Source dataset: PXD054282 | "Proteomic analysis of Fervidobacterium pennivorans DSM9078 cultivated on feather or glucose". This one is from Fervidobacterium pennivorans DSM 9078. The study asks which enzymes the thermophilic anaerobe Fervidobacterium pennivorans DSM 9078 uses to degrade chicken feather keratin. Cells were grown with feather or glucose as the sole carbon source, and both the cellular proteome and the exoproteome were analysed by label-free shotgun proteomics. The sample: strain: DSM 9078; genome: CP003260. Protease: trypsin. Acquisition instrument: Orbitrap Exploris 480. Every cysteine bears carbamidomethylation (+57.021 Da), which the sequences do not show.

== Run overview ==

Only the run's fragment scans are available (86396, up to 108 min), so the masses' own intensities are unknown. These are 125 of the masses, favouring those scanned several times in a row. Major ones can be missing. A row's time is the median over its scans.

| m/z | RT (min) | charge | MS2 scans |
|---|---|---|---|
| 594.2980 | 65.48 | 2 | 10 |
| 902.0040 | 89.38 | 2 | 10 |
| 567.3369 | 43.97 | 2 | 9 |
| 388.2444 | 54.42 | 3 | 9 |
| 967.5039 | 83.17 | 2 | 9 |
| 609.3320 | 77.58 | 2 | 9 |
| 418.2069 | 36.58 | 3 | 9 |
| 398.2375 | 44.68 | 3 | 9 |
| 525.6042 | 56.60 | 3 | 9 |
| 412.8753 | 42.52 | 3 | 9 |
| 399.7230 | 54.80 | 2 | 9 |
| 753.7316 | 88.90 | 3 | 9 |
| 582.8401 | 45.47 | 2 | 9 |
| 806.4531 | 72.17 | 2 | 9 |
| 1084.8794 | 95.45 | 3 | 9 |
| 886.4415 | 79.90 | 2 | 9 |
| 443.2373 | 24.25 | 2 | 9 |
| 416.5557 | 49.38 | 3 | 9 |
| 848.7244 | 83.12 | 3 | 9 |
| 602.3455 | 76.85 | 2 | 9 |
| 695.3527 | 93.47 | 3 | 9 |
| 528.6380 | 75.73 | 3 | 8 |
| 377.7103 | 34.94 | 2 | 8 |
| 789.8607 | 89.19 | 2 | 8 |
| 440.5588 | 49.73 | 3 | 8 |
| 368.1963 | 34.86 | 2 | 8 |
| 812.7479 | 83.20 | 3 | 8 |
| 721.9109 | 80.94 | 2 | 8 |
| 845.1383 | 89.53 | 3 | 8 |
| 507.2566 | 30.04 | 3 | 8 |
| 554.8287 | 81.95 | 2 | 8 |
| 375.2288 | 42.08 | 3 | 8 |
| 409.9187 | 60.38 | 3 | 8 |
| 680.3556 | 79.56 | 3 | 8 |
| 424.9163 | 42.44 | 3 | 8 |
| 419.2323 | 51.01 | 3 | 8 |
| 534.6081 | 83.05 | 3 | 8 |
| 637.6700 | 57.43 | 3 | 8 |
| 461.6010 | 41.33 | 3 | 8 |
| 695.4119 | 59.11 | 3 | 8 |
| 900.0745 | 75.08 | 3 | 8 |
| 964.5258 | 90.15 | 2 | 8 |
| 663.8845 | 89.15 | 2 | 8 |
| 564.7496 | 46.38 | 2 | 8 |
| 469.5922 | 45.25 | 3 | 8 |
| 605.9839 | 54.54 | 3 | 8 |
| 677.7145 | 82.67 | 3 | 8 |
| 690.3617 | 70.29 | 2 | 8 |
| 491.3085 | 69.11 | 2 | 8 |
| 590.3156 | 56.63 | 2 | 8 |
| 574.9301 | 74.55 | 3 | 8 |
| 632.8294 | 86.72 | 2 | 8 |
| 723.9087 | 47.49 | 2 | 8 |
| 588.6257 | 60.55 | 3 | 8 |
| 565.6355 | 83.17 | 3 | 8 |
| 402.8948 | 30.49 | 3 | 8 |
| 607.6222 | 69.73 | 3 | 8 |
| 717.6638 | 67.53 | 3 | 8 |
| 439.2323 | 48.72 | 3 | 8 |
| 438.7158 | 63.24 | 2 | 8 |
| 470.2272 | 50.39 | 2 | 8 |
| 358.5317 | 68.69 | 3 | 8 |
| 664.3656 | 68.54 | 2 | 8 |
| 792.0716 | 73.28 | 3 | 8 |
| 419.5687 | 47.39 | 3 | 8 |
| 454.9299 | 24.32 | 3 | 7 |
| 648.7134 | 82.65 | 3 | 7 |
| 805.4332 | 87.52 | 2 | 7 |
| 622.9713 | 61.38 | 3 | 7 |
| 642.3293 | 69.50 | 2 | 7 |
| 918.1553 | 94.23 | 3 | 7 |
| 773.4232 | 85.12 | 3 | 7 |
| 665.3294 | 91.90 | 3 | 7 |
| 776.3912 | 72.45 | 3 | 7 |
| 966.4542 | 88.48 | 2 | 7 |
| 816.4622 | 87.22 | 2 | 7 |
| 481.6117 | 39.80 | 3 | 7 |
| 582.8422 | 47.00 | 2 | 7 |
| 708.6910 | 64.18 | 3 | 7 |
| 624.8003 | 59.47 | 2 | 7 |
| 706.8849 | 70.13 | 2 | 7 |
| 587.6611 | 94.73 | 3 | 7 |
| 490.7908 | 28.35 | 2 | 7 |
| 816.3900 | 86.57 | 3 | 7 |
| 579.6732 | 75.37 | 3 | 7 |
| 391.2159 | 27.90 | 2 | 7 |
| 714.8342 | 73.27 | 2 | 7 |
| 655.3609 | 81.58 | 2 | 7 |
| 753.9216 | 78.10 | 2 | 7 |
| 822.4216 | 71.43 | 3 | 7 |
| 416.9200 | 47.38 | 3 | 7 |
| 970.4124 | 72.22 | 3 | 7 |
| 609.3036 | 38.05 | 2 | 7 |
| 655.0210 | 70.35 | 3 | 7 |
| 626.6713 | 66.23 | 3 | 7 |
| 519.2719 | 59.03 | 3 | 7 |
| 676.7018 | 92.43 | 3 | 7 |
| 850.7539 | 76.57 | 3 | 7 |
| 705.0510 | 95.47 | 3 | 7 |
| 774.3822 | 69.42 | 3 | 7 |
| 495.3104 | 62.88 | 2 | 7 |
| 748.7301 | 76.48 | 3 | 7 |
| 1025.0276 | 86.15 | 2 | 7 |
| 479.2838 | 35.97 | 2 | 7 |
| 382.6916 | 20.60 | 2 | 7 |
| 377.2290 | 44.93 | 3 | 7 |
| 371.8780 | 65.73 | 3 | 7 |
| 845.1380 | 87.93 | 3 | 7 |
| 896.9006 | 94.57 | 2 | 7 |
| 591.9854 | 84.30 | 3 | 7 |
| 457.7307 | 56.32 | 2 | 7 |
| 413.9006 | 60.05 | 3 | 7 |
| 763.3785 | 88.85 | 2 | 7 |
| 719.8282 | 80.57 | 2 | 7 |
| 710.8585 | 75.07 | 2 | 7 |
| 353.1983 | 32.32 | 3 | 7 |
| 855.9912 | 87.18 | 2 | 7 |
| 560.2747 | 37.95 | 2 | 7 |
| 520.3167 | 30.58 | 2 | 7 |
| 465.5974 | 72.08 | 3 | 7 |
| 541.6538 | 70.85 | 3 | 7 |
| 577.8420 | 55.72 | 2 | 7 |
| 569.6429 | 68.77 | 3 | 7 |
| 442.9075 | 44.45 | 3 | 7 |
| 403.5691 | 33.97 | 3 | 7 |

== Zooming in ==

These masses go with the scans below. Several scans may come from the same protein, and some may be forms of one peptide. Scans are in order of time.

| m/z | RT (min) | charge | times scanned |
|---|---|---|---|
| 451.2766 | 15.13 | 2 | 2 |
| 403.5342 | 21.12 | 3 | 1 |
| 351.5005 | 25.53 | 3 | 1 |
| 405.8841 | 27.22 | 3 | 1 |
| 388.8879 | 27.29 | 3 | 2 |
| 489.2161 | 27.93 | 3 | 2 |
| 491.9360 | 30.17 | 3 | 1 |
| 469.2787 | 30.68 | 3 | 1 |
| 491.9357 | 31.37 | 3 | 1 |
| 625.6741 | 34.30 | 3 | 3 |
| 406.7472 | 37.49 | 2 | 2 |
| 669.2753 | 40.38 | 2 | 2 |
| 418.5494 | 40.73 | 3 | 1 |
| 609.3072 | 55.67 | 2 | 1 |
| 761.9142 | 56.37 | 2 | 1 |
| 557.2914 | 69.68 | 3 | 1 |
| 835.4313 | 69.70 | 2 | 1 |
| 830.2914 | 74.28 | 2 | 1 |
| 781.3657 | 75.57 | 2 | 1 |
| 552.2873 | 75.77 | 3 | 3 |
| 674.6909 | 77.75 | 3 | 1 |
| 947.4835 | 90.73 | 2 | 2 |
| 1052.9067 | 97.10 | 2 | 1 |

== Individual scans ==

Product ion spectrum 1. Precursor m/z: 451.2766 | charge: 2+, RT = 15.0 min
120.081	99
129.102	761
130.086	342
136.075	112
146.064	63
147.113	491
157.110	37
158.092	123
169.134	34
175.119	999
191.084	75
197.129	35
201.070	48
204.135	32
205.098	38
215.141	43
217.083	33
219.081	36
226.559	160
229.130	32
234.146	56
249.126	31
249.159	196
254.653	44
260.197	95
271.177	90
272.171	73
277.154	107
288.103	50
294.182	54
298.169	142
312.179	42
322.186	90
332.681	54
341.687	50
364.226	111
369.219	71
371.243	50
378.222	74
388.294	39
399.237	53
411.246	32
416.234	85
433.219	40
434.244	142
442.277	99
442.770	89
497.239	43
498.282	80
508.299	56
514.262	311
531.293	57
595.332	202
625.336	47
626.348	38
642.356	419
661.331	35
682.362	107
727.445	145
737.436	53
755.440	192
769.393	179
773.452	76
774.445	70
Peak annotations: y1 147.113, y2 260.197, y3 388.294, b3 399.237, b4 514.262, b5 642.356, b6 755.440, b6(2+) 378.222, y1-H2O 129.102, y1-NH3 130.086, b4-NH3 497.239, b5-NH3 625.336, b6-H2O 737.436, b6-H2O(2+) 369.219, a3 371.243, a6 727.445
Call: RLEDKIK [90%]

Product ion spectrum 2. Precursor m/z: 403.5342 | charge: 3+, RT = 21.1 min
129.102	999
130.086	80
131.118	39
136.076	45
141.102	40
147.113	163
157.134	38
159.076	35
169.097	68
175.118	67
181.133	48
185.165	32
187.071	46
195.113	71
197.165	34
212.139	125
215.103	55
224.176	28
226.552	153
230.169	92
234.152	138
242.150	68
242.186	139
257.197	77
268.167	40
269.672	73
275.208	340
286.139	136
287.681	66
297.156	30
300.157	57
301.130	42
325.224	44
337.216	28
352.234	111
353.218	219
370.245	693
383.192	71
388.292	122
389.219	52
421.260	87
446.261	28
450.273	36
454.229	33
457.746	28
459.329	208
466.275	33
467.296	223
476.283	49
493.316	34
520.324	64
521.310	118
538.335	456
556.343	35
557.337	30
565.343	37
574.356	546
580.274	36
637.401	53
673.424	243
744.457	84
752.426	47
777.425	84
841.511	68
Peak annotations: y1 175.118, y3 466.275, y4 565.343, y6 777.425, y6(2+) 389.219, y7(2+) 457.746, Y immonium 136.076
Call: MYHPDVYKR [90%]
Probable co-eluting peptide: KLQPAVDAIKK [z=3] - y1 147.113, b2 242.186, y2 275.208, b3 370.245, y3 388.292, y4 459.329, b4 467.296, b5 538.335, y5 574.356, b6 637.401, y6 673.424, y7 744.457, b7 752.426, y8 841.511

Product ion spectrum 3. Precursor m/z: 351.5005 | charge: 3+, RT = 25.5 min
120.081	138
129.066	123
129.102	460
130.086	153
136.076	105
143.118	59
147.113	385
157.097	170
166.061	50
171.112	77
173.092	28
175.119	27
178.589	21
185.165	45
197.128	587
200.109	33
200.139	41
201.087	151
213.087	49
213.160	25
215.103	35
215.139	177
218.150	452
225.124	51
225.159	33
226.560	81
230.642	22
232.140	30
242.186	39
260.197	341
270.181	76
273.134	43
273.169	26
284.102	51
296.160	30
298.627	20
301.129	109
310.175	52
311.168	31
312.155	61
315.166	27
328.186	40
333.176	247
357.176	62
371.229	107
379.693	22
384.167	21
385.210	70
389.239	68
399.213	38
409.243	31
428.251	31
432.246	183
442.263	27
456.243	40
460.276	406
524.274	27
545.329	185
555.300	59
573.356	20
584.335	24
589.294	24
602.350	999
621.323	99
Relative to scan 2, the neutral mass is about 156.10 Da lighter. Shifted by that mass, divided by the ion's charge: scan 2's y3 to 310.175 (y2 here), y4 to 409.243 (y3 here), y6 to 621.323 (y5 here), y6(2+) to 311.168 (y5(2+) here), y7(2+) to 379.693 (y6(2+) here).
Peak annotations: y1 147.113, y2 310.175, y3 409.243, y4 524.274, y5 621.323, y5(2+) 311.168, y6(2+) 379.693, y1-H2O 129.102, y1-NH3 130.086, Y immonium 136.076
Call: MYHPDVYK [90%]
Probable co-eluting peptide: VGLVDAK [z=2] - b2 157.097, y2 218.150, b3 270.181, y3 333.176, y4 432.246, y5 545.329, y6 602.350

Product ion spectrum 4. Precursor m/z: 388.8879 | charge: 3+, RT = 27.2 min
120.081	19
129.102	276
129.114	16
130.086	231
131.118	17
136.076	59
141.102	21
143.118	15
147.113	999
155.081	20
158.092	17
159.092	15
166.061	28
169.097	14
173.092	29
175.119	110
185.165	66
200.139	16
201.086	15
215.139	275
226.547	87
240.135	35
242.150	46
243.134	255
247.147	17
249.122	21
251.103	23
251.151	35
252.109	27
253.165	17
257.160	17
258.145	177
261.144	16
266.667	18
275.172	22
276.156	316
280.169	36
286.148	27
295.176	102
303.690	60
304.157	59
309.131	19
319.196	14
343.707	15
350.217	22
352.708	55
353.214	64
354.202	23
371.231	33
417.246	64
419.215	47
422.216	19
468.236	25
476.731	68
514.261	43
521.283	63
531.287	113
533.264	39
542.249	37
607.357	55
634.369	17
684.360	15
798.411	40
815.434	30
Peak annotations: y1 175.119, y2 304.157, y3 417.246, y4 531.287, y7 815.434, b3 350.217, b5 521.283, b5(2+) 261.144, b6 634.369, y1-NH3 158.092, y2-H2O 286.148, y4-NH3 514.261, y6-NH3 684.360, y7-NH3 798.411, y8-NH3(2+) 468.236, a2 185.165, R immonium 129.114
Call: VIHNGLNLER [99%]

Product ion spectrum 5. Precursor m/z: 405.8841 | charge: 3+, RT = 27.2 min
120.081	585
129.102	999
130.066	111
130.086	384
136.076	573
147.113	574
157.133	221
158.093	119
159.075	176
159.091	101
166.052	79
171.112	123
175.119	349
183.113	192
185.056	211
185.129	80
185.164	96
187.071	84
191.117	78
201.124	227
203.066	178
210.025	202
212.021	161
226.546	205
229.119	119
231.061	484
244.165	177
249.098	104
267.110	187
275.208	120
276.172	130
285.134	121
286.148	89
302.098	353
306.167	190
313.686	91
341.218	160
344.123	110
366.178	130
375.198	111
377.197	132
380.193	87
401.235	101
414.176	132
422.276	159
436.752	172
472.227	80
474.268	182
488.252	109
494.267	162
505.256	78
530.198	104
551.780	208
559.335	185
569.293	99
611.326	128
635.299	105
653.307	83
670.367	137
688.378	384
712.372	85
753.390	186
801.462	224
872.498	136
Peak annotations: y1 147.113, y2 275.208, y3 422.276, y4 559.335, y5 688.378, y6 801.462, y6(2+) 401.235, y7 872.498, y7(2+) 436.752, y8(2+) 494.267, y9(2+) 551.780, b2 229.119, y1-H2O 129.102, y1-NH3 130.086, y5-H2O 670.367, a2 201.124, internal-DDA 302.098, internal-IEH 380.193, internal-EHF 414.176, F immonium 120.081
Call: LDDAIEHFKK [99%]

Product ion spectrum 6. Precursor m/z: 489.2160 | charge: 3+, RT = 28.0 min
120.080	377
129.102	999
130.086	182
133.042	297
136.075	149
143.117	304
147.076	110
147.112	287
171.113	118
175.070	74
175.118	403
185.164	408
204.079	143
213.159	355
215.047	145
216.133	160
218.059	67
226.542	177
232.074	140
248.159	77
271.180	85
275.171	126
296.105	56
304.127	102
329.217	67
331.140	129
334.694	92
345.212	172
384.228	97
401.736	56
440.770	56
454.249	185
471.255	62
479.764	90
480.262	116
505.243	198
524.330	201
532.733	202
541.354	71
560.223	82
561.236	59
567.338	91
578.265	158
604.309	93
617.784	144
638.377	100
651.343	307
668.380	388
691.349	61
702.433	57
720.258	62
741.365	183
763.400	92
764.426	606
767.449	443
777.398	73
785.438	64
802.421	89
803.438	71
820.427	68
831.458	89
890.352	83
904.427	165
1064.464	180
Peak annotations: y1 147.112, y2 248.159, y3 345.212, y4 505.243, y5 604.309, y6 741.365, y7 904.427, y8 1064.464, y8(2+) 532.733, y10(2+) 617.784, b2 232.074, y1-H2O 129.102, y1-NH3 130.086, a2 204.079, internal-CGI 331.140, internal-CYHV 560.223, C(cam) immonium 133.042, Y immonium 136.075
Call: ACGICYHVCPTK [99%]

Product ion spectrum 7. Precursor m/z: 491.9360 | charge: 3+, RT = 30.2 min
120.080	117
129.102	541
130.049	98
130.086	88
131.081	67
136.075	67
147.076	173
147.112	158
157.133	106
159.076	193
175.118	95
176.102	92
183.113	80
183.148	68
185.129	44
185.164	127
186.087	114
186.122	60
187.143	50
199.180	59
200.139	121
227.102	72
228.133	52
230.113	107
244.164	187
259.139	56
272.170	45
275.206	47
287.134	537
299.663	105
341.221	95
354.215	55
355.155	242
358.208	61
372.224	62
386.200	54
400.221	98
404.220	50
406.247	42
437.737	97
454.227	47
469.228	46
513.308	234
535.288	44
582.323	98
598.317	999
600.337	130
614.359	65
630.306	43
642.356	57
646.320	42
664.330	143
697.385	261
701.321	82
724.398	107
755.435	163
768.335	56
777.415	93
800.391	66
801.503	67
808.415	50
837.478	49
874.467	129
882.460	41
Peak annotations: y1 147.112, y2 275.206, y3 406.247, y4 535.288, y5 664.330, y6 777.415, y7 874.467, y7(2+) 437.737, b2 200.139, b4 400.221, b6 600.337, b7 697.385, y1-H2O 129.102, y1-NH3 130.086, y5-H2O 646.320, b2-NH3 183.113, b6-H2O 582.323, a4 372.224, internal-PLEE 469.228
Call: KAAEISPLEEMKK [99%]

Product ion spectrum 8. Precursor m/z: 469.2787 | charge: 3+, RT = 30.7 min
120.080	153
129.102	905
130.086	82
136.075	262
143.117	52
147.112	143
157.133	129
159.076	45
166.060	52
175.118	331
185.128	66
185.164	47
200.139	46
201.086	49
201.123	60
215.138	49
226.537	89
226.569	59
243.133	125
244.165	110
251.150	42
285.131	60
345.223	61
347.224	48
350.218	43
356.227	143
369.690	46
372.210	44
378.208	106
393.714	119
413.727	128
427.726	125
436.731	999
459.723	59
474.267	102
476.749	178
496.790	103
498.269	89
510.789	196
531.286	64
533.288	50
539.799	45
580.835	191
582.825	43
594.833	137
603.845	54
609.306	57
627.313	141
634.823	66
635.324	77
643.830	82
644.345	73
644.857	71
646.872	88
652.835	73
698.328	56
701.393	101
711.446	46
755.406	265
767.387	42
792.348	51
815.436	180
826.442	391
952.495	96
Compared with scan 4, this peptide measures about 241.17 Da heavier. The peaks in common include scan 4's y1, y4 and y7.
Peak annotations: y1 175.118, y4 531.286, y6 701.393, y7 815.436, y8 952.495, y8(2+) 476.749, y9(2+) 533.288, y10(2+) 582.825, y11(2+) 646.872
Call: IKVIHNGLNLER [90%]
Probable co-eluting peptide: IAKEFGFK [z=2] - y1 147.112, b2 185.128, y4 498.269, y5 627.313, y6 755.406, y7 826.442

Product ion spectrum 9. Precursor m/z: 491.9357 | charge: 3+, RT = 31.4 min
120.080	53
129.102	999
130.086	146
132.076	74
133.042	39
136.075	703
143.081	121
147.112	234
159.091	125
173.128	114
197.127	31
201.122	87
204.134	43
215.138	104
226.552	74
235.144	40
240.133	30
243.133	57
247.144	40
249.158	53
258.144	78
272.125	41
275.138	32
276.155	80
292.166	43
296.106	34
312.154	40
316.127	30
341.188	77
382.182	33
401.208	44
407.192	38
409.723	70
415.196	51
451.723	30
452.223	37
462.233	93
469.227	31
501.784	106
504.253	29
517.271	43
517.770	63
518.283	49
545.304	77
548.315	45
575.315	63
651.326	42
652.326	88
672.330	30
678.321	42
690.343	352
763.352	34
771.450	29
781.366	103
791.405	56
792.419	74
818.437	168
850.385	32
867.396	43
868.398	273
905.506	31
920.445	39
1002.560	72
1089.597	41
Peak annotations: y1 147.112, y6 792.419, y7 905.506, y8 1002.560, y8(2+) 501.784, y9 1089.597, y9(2+) 545.304, b2 143.081, b3 272.125, y1-H2O 129.102, y1-NH3 130.086
Call: AAEISPLEEMKKK [90%]
Probable co-eluting peptide: YKDLWEK [z=2] - y2 276.155, b2 292.166, b3 407.192, y3 462.233, y4 575.315, y5 690.343, y6 818.437

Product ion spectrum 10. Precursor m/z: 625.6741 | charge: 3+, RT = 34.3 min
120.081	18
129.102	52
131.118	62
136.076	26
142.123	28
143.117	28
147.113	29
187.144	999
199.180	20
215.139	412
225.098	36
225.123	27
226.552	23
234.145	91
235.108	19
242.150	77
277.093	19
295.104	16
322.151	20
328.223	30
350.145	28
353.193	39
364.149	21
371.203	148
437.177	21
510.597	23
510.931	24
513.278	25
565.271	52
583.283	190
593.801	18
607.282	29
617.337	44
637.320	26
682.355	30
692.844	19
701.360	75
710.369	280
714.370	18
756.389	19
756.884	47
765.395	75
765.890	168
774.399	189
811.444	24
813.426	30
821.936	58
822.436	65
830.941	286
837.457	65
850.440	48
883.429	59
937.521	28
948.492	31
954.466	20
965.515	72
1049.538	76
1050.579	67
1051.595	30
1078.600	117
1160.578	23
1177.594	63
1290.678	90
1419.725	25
Peak annotations: y1 147.113, y2 234.145, y3 371.203, y5 583.283, y6 682.355, y8 850.440, y11(2+) 617.337, y13 1419.725, y13(2+) 710.369, y14(2+) 774.399, y15(2+) 830.941, b2 215.139, b3 328.223, y1-H2O 129.102, y3-H2O 353.193, y4-NH3(2+) 235.108, y5-H2O 565.271, y13-H2O(2+) 701.360, y14-H2O(2+) 765.395, y14-NH3(2+) 765.890, y15-H2O(2+) 821.936, a2 187.144, internal-HS 225.098, internal-IQ 242.150, internal-PDH 350.145, internal-PDHS 437.177, internal-ELNR 513.278, y15-H2O(2+) iso1 822.436
Call: TIIQGELNRPAVPDHSK [99%]

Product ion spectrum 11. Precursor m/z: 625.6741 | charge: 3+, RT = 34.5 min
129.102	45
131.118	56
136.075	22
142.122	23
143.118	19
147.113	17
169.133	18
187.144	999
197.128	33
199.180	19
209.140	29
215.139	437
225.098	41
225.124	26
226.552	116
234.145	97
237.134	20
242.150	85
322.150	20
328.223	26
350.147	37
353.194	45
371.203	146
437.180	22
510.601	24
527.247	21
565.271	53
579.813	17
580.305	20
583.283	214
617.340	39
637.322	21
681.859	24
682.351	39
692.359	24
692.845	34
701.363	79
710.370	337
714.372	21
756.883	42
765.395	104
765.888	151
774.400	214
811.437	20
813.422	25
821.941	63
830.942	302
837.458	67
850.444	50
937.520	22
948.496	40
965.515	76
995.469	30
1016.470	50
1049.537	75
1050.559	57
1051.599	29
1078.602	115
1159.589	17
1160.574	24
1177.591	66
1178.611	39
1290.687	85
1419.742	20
The same precursor as scan 10 and at about the same time. The peaks in common include scan 10's y5, y6, y8, y11(2+), y13, y13(2+), y14(2+) and y15(2+).
Peak annotations: y1 147.113, y2 234.145, y3 371.203, y5 583.283, y6 682.351, y8 850.444, y11(2+) 617.340, y12(2+) 681.859, y13 1419.742, y13(2+) 710.370, y14(2+) 774.400, y15(2+) 830.942, b2 215.139, b3 328.223, y1-H2O 129.102, y3-H2O 353.194, y5-H2O 565.271, y13-H2O(2+) 701.363, y14-H2O(2+) 765.395, y14-NH3(2+) 765.888, y15-H2O(2+) 821.941, b2-H2O 197.128, a2 187.144, internal-HS 225.098, internal-IQ 242.150, internal-PDH 350.147, internal-PDHS 437.180
Call: TIIQGELNRPAVPDHSK [99%]

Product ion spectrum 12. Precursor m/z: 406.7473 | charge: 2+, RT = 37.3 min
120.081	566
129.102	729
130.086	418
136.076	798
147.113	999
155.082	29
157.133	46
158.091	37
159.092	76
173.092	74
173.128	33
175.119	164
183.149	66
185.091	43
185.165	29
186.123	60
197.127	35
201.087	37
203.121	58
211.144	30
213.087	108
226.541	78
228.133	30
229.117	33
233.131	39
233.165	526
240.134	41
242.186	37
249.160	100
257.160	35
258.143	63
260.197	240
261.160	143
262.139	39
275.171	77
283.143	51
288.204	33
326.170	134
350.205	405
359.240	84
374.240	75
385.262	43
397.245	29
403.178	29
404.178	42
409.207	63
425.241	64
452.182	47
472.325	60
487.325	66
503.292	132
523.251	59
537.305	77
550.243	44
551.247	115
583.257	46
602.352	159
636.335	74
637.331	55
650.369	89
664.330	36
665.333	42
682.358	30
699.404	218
Peak annotations: y1 147.113, y2 275.171, y3 374.240, y4 487.325, y5 602.352, y6 699.404, y6(2+) 350.205, b2 211.144, b3 326.170, y1-H2O 129.102, y1-NH3 130.086, y2-H2O 257.160, y2-NH3 258.143, a2 183.149, internal-PDIV 425.241
Call: LPDIVQK [99%]

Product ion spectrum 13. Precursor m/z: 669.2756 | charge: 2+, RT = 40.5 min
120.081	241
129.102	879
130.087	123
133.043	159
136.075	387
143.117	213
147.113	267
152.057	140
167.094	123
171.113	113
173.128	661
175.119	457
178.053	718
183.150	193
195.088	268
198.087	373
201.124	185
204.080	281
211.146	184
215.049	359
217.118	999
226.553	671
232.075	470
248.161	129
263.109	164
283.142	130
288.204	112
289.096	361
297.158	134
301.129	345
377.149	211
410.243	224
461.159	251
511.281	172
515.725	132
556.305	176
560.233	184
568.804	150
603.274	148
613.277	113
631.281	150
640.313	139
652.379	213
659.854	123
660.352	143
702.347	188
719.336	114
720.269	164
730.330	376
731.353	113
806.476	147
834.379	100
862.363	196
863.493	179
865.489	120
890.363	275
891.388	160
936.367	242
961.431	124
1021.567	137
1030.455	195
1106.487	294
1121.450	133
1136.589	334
Compared with scan 6, the neutral mass is about 128.09 Da lighter. Recurring here: that scan's b2. Shifted by that mass: that scan's y3 to 217.118 (y2 here), y4 to 377.149 (y3 here), y6 to 613.277 (y5 here), y8 to 936.367 (y7 here).
Peak annotations: y2 217.118, y3 377.149, y5 613.277, y7 936.367, y9 1106.487, b2 232.075, b3 289.096, a2 204.080, internal-CYH 461.159, C(cam) immonium 133.043, Y immonium 136.075
Call: ACGICYHVCPT [99%]

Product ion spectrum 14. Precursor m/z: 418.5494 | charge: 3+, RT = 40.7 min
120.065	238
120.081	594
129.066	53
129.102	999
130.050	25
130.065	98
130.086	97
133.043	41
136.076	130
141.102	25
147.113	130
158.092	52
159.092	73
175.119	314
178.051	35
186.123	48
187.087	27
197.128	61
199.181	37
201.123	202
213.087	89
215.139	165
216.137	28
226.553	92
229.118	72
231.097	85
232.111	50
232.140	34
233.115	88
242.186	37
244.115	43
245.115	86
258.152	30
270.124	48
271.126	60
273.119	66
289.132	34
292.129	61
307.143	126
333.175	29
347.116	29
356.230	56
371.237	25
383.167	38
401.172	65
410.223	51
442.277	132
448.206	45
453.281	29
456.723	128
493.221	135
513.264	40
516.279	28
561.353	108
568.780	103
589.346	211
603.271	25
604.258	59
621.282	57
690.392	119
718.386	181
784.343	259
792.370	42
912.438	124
Peak annotations: y1 147.113, y2 307.143, y3 493.221, y4 621.282, y5 784.343, y6 912.438, y6(2+) 456.723, y7(2+) 513.264, b2 229.118, y1-H2O 129.102, y1-NH3 130.086, y2-H2O 289.132, y4-H2O 603.271, y4-NH3 604.258, y6-NH3(2+) 448.206, y8-H2O(2+) 568.780, a2 201.123, C(cam) immonium 133.043, Y immonium 136.076, W immonium 159.092
Call: VEIKYQWCK [99%]

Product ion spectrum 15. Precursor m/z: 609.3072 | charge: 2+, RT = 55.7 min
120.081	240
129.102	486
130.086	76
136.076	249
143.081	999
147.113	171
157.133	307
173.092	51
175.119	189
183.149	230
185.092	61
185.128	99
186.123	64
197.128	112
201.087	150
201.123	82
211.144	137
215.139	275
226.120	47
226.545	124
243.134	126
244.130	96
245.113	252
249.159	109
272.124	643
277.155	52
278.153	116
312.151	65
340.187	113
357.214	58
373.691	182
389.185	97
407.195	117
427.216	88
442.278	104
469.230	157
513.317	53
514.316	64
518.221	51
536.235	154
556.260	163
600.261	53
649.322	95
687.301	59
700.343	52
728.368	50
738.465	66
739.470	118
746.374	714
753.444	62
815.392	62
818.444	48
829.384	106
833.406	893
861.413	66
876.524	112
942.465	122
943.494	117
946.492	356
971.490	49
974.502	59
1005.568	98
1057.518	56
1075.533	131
Against scan 9, the neutral mass is about 256.19 Da lighter. Recurring here: that scan's b2, b3 and y1. Shifted by that mass, divided by the ion's charge: scan 9's y6 to 536.235 (y4 here), y7 to 649.322 (y5 here), y8 to 746.374 (y6 here), y8(2+) to 373.691 (y6(2+) here), y9 to 833.406 (y7 here).
Peak annotations: y1 147.113, y2 278.153, y3 407.195, y4 536.235, y5 649.322, y6 746.374, y6(2+) 373.691, y7 833.406, y8 946.492, y9 1075.533, b2 143.081, b3 272.124, y1-H2O 129.102, y1-NH3 130.086, y3-H2O 389.185, y6-H2O 728.368, y7-H2O 815.392, y9-H2O 1057.518, a3 244.130, internal-AE-CO 173.092, internal-PL-CO 183.149, internal-SP 185.092, internal-AE 201.087, internal-IS 201.123, internal-PL 211.144, internal-EI-CO 215.139, internal-EI 243.134, internal-PLE 340.187, internal-EISP 427.216, internal-PLEE 469.230
Call: AAEISPLEEMK [99%]

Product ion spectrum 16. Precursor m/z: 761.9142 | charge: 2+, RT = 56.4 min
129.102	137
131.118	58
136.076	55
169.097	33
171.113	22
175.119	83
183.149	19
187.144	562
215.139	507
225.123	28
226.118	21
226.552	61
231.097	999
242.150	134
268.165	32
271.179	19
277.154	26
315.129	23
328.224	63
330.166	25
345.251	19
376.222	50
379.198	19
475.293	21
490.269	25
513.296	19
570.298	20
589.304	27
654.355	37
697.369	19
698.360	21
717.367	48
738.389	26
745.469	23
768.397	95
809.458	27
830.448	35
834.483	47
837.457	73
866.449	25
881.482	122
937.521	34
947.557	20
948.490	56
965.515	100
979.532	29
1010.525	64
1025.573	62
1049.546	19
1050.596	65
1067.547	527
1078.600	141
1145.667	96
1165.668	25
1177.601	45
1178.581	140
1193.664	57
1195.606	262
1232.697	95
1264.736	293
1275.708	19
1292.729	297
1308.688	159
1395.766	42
Relative to scan 10, the neutral mass is about 352.19 Da lighter. Recurring here: that scan's b2 and b3. Moved by the same mass: scan 10's y5 to 231.097 (y2 here), y6 to 330.166 (y3 here), y13 to 1067.547 (y10 here).
Peak annotations: y2 231.097, y3 330.166, y6 654.355, y7 768.397, y8 881.482, y9 1010.525, y10 1067.547, y11 1195.606, y12 1308.688, b2 215.139, b3 328.224, b9 1025.573, b11 1193.664, b12 1292.729, y10-H2O 1049.546, y11-H2O 1177.601, y11-NH3 1178.581, y11-H2O(2+) 589.304, b12-NH3 1275.708, a2 187.144, a11 1165.668, a12 1264.736, internal-PA 169.097, internal-AV 171.113, internal-IQ 242.150, internal-PAV 268.165, internal-QGE 315.129
Call: TIIQGELNRPAVPD [99%]

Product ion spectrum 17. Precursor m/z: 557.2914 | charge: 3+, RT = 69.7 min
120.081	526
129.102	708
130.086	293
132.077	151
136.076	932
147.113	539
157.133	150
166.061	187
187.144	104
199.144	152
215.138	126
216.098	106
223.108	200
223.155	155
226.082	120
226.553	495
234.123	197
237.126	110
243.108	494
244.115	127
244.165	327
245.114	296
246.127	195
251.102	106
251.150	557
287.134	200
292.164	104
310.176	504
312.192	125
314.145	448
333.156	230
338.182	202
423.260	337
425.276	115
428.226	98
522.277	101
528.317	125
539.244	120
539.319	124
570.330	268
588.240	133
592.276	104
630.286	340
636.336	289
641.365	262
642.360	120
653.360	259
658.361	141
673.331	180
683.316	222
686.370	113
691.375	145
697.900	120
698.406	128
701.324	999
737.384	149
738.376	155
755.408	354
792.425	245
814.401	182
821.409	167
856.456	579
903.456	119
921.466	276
Peak annotations: y1 147.113, y2 310.176, y3 423.260, y4 570.330, y5 641.365, y6 755.408, y7 856.456, b2 251.150, b3 338.182, b5 630.286, b6 701.324, b7 814.401, y1-H2O 129.102, y1-NH3 130.086, y2-H2O 292.164, y6-NH3 738.376, b6-H2O 683.316, a2 223.155, a6 673.331, internal-LT-CO 187.144, internal-LT 215.138, internal-TN 216.098, internal-SY-CO 223.108, internal-SY 251.102, internal-TNA 287.134, internal-NAF 333.156, F immonium 120.081, Y immonium 136.076
Call: LHSYEALTNAFLYK [99%]

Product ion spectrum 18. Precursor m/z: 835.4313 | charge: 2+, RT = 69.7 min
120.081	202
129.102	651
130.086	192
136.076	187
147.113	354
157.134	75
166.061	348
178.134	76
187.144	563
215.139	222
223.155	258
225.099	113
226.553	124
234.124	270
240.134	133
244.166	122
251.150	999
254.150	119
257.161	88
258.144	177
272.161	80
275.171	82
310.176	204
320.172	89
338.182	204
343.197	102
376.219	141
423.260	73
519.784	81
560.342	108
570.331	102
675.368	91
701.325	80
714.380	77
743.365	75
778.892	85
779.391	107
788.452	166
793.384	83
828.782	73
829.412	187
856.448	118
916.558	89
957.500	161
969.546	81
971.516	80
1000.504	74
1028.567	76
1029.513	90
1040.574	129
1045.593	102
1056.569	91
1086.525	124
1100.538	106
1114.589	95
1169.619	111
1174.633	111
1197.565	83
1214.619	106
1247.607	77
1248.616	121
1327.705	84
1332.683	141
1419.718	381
Same neutral mass as scan 17, in a different charge state and at about the same time. Shared peaks include scan 17's b2, b3, b6, y1, y2, y3, y4 and y7.
Peak annotations: y1 147.113, y2 310.176, y3 423.260, y4 570.331, y7 856.448, y8 969.546, y9 1040.574, y10 1169.619, y11 1332.683, y12 1419.718, y13(2+) 778.892, b2 251.150, b3 338.182, b6 701.325, b10 1100.538, b11 1247.607, y1-H2O 129.102, y1-NH3 130.086, b3-H2O 320.172, a2 223.155, internal-LT-CO 187.144, internal-LT 215.139, internal-HS 225.099, F immonium 120.081, Y immonium 136.076, y13(2+) iso1 779.391
Call: LHSYEALTNAFLYK [99%]

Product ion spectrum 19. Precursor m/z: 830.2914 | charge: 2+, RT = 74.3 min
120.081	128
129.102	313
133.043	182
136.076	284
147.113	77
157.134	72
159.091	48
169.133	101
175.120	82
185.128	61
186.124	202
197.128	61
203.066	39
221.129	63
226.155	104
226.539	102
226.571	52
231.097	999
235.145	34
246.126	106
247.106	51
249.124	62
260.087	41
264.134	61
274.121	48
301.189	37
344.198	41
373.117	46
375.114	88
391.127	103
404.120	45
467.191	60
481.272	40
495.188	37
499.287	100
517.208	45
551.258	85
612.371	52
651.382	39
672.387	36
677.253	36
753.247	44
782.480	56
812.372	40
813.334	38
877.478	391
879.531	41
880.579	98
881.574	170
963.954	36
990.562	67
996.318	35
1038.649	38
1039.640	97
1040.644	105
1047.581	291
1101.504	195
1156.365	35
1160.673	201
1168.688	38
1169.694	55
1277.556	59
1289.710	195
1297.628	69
Peak annotations: y2 231.097, y3 391.127, b2 274.121, b6 753.247, b9 1156.365, y3-H2O 373.117, a1 133.043, a2 246.126, internal-CEN 404.120, internal-CENL 517.208
Call: CIGCMMCENLCPD [75%]; else something else [25%]

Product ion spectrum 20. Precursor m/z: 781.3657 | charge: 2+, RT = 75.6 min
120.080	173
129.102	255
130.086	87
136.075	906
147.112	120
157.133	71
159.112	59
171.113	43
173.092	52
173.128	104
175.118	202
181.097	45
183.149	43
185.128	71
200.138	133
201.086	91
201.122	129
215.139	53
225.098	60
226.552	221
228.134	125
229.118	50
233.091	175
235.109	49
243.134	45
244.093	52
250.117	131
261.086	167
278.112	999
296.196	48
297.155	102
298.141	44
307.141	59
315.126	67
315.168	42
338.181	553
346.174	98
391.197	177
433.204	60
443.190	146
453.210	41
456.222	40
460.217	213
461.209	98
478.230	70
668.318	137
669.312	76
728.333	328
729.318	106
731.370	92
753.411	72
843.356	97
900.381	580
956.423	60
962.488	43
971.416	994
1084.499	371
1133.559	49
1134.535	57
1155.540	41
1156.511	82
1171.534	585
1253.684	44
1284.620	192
Peak annotations: y1 175.118, y2 338.181, y3 453.210, y5 728.333, y6 843.356, y7 900.381, y8 971.416, y9 1084.499, y10 1171.534, y11 1284.620, b2 278.112, b3 391.197, b4 478.230, b2-NH3 261.086, b4-H2O 460.217, a2 250.117, internal-IA-CO 157.133, internal-LS-CO 173.128, internal-IA 185.128, internal-NL-CO 200.138, internal-LS 201.122, internal-NL 228.134, internal-QD 244.093, internal-NLS-H2O 297.155, internal-NLS 315.168, F immonium 120.080, Y immonium 136.075
Call: YNLSIAGDFQDYR [99%]

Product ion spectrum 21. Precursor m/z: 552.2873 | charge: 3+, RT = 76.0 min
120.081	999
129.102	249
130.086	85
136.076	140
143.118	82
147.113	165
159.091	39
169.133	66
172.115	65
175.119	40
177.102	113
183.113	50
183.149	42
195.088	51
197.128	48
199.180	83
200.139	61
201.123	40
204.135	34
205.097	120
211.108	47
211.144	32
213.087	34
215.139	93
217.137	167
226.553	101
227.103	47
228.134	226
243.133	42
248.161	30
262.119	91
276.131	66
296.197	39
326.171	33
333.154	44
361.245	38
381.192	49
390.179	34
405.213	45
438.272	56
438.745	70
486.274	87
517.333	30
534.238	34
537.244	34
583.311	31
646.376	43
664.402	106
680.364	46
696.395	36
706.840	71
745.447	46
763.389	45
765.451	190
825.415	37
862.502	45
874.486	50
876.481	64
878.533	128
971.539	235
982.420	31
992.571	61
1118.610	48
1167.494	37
Peak annotations: no ion series assigned
Call: no reliable match

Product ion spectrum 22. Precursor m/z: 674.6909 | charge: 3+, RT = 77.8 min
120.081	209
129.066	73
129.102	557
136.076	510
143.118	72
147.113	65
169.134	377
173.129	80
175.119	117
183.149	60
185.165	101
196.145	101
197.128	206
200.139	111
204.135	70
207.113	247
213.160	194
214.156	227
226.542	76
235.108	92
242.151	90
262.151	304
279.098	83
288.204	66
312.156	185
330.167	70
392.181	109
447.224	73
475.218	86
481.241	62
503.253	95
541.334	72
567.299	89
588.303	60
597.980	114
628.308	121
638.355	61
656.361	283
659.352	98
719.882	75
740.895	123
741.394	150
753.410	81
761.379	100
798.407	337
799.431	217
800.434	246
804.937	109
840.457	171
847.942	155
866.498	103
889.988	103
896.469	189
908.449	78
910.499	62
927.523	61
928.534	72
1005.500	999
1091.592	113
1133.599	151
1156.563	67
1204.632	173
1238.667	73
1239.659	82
Peak annotations: y1 147.113, y2 204.135, y4 481.241, y5 628.308, y6 741.394, y7 840.457, y10 1156.563, b2 200.139, b5 541.334, b6 656.361, b7 753.410, b8 866.498, y1-H2O 129.102, b6-H2O 638.355, F immonium 120.081, Y immonium 136.076
Call: KAVEIDPINSDVLFNYGK [99%]

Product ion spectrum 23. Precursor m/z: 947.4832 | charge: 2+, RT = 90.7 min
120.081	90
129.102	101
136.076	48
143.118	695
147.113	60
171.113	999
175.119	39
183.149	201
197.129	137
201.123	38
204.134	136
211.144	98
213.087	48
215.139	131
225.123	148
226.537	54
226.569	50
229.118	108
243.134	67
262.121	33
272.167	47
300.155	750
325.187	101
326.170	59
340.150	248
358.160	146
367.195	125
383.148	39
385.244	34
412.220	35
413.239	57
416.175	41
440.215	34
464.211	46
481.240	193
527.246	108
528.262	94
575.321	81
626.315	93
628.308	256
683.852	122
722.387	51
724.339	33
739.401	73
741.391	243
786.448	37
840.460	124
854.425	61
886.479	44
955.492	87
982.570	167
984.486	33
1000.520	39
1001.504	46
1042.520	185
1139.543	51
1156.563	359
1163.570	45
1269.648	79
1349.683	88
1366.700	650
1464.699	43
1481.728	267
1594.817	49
Against scan 22, the neutral mass is about 128.10 Da lighter. The peaks in common include that scan's y1, y2, y4, y5, y6, y7 and y10. Moved by the same mass: scan 22's b5 to 413.239 (b4 here), b6 to 528.262 (b5 here).
Peak annotations: y1 147.113, y2 204.134, y3 367.195, y4 481.240, y5 628.308, y6 741.391, y7 840.460, y8 955.492, y9 1042.520, y10 1156.563, y11 1269.648, y12 1366.700, y12(2+) 683.852, y13 1481.728, y14 1594.817, b2 171.113, b3 300.155, b4 413.239, b5 528.262, y1-H2O 129.102, y4-NH3 464.211, y10-NH3 1139.543, y11-H2O(2+) 626.315, y12-NH3 1349.683, y13-NH3 1464.699, a2 143.118, a4 385.244, internal-PI-CO 183.149, internal-VE-CO 201.123, internal-PI 211.144, internal-DP 213.087, internal-EI-CO 215.139, internal-EI-H2O 225.123, internal-VE 229.118, internal-EI 243.134, internal-FN 262.121, internal-PIN 325.187, internal-IDP 326.170, internal-EID-H2O 340.150, internal-EID 358.160, internal-PINS 412.220, internal-NSDV 416.175, internal-DPIN 440.215, internal-PINSD 527.246, F immonium 120.081, Y immonium 136.076
Call: AVEIDPINSDVLFNYGK [99%]

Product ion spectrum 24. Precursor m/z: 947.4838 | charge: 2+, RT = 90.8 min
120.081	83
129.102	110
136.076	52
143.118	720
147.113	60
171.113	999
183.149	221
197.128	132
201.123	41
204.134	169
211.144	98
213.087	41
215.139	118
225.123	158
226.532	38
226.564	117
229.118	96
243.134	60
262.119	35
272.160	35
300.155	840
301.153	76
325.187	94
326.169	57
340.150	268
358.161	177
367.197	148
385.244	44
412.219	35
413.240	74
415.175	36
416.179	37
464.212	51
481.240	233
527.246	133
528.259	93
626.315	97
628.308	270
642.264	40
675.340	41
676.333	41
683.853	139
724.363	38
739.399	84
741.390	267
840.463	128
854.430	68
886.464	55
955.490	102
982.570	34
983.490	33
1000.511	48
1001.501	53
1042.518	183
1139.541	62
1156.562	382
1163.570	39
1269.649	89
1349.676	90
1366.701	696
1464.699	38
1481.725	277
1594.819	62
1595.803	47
The same precursor as scan 23 and at about the same time. Shared peaks include scan 23's y8, y9, y10, y11, y12, y12(2+), y13 and y14.
Peak annotations: y1 147.113, y2 204.134, y3 367.197, y4 481.240, y5 628.308, y6 741.390, y7 840.463, y8 955.490, y9 1042.518, y10 1156.562, y11 1269.649, y12 1366.701, y12(2+) 683.853, y13 1481.725, y14 1594.819, b2 171.113, b3 300.155, b4 413.240, y1-H2O 129.102, y4-NH3 464.212, y6-NH3 724.363, y10-NH3 1139.541, y12-NH3 1349.676, y12-NH3(2+) 675.340, y13-NH3 1464.699, a2 143.118, a3 272.160, a4 385.244, internal-PI-CO 183.149, internal-VE-CO 201.123, internal-PI 211.144, internal-DP 213.087, internal-EI-CO 215.139, internal-EI-H2O 225.123, internal-VE 229.118, internal-EI 243.134, internal-FN 262.119, internal-PIN 325.187, internal-IDP 326.169, internal-EID-H2O 340.150, internal-EID 358.161, internal-PINS 412.219, internal-NSDV 416.179, internal-PINSD 527.246, internal-PINSDV 626.315, F immonium 120.081, Y immonium 136.076
Call: AVEIDPINSDVLFNYGK [99%]

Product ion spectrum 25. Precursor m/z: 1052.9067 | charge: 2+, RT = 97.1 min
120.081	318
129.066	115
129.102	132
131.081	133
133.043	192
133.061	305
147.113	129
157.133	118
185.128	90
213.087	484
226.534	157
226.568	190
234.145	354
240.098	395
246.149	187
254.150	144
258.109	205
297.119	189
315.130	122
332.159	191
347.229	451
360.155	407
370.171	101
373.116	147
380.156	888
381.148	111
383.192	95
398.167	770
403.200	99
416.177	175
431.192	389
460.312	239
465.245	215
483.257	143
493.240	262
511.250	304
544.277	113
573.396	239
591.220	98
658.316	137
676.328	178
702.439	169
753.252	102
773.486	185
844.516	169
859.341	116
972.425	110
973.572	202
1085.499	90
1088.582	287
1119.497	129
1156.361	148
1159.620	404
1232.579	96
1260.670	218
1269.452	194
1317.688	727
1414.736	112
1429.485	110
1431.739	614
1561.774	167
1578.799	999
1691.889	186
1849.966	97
Peak annotations: y1 133.061, y6 676.328, b6 753.252, b9 1156.361, b10 1269.452, b11 1429.485, y6-H2O 658.316, a1 133.043, F immonium 120.081
Call: CIGCMMCENLCPDFAIN [85%]; else something else [15%]

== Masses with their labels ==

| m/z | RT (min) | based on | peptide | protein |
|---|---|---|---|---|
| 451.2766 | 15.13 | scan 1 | RLEDKIK | Glycosyltransferase (H9UEF5) |
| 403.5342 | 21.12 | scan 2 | MYHPDVYKR | Glycosyltransferase (H9UEF5) |
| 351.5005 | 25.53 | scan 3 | MYHPDVYK | Glycosyltransferase (H9UEF5) |
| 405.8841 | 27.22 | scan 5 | LDDAIEHFKK | Glycosyltransferase (H9UEF5) |
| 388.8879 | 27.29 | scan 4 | VIHNGLNLER | Glycosyltransferase (H9UEF5) |
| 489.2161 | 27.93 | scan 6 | ACGICYHVCPTK | 4Fe-4S ferredoxin-type domain-containing protein (H9UDU8) |
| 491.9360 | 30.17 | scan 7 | KAAEISPLEEMKK | Glycosyltransferase (H9UEF5) |
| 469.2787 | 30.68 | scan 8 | IKVIHNGLNLER | Glycosyltransferase (H9UEF5) |
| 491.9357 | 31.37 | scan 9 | AAEISPLEEMKKK | Glycosyltransferase (H9UEF5) |
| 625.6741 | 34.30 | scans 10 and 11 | TIIQGELNRPAVPDHSK | 4Fe-4S ferredoxin-type domain-containing protein (H9UDU8) |
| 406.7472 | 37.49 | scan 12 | LPDIVQK | Glycosyltransferase (H9UEF5) |
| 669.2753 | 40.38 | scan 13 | ACGICYHVCPT | 4Fe-4S ferredoxin-type domain-containing protein (H9UDU8) |
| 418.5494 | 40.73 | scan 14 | VEIKYQWCK | 4Fe-4S ferredoxin-type domain-containing protein (H9UDU8) |
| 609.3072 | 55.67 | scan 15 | AAEISPLEEMK | Glycosyltransferase (H9UEF5) |
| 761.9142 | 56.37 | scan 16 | TIIQGELNRPAVPD | 4Fe-4S ferredoxin-type domain-containing protein (H9UDU8) |
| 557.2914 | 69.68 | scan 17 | LHSYEALTNAFLYK | Glycosyltransferase (H9UEF5) |
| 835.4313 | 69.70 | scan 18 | LHSYEALTNAFLYK | Glycosyltransferase (H9UEF5) |
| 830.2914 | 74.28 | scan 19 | CIGCMMCENLCPD (uncertain) | 4Fe-4S ferredoxin-type domain-containing protein (H9UDU8), if the peptide is right |
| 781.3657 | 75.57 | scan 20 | YNLSIAGDFQDYR | Glycosyltransferase (H9UEF5) |
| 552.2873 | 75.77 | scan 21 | not assigned | - |
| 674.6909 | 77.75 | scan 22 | KAVEIDPINSDVLFNYGK | Glycosyltransferase (H9UEF5) |
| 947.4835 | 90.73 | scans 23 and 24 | AVEIDPINSDVLFNYGK | Glycosyltransferase (H9UEF5) |
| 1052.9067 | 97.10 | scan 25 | CIGCMMCENLCPDFAIN | 4Fe-4S ferredoxin-type domain-containing protein (H9UDU8) |

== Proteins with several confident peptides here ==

- Scans 1, 2, 3, 4, 5, 7, 8, 9, 12, 15, 17, 18, 20, 22, 23 and 24: 14 peptides of Glycosyltransferase (Ferpe_1848, H9UEF5). These scans cover residues 29-35, 49-75, 123-136, 223-236, 258-282 and 323-335 of its 456 residues.
- Scans 6, 10, 11, 13, 14, 16 and 25: 6 peptides of 4Fe-4S ferredoxin-type domain-containing protein (Ferpe_1632, H9UDU8). These scans cover residues 8-62 of its 77 residues. Scan 19 may belong here too.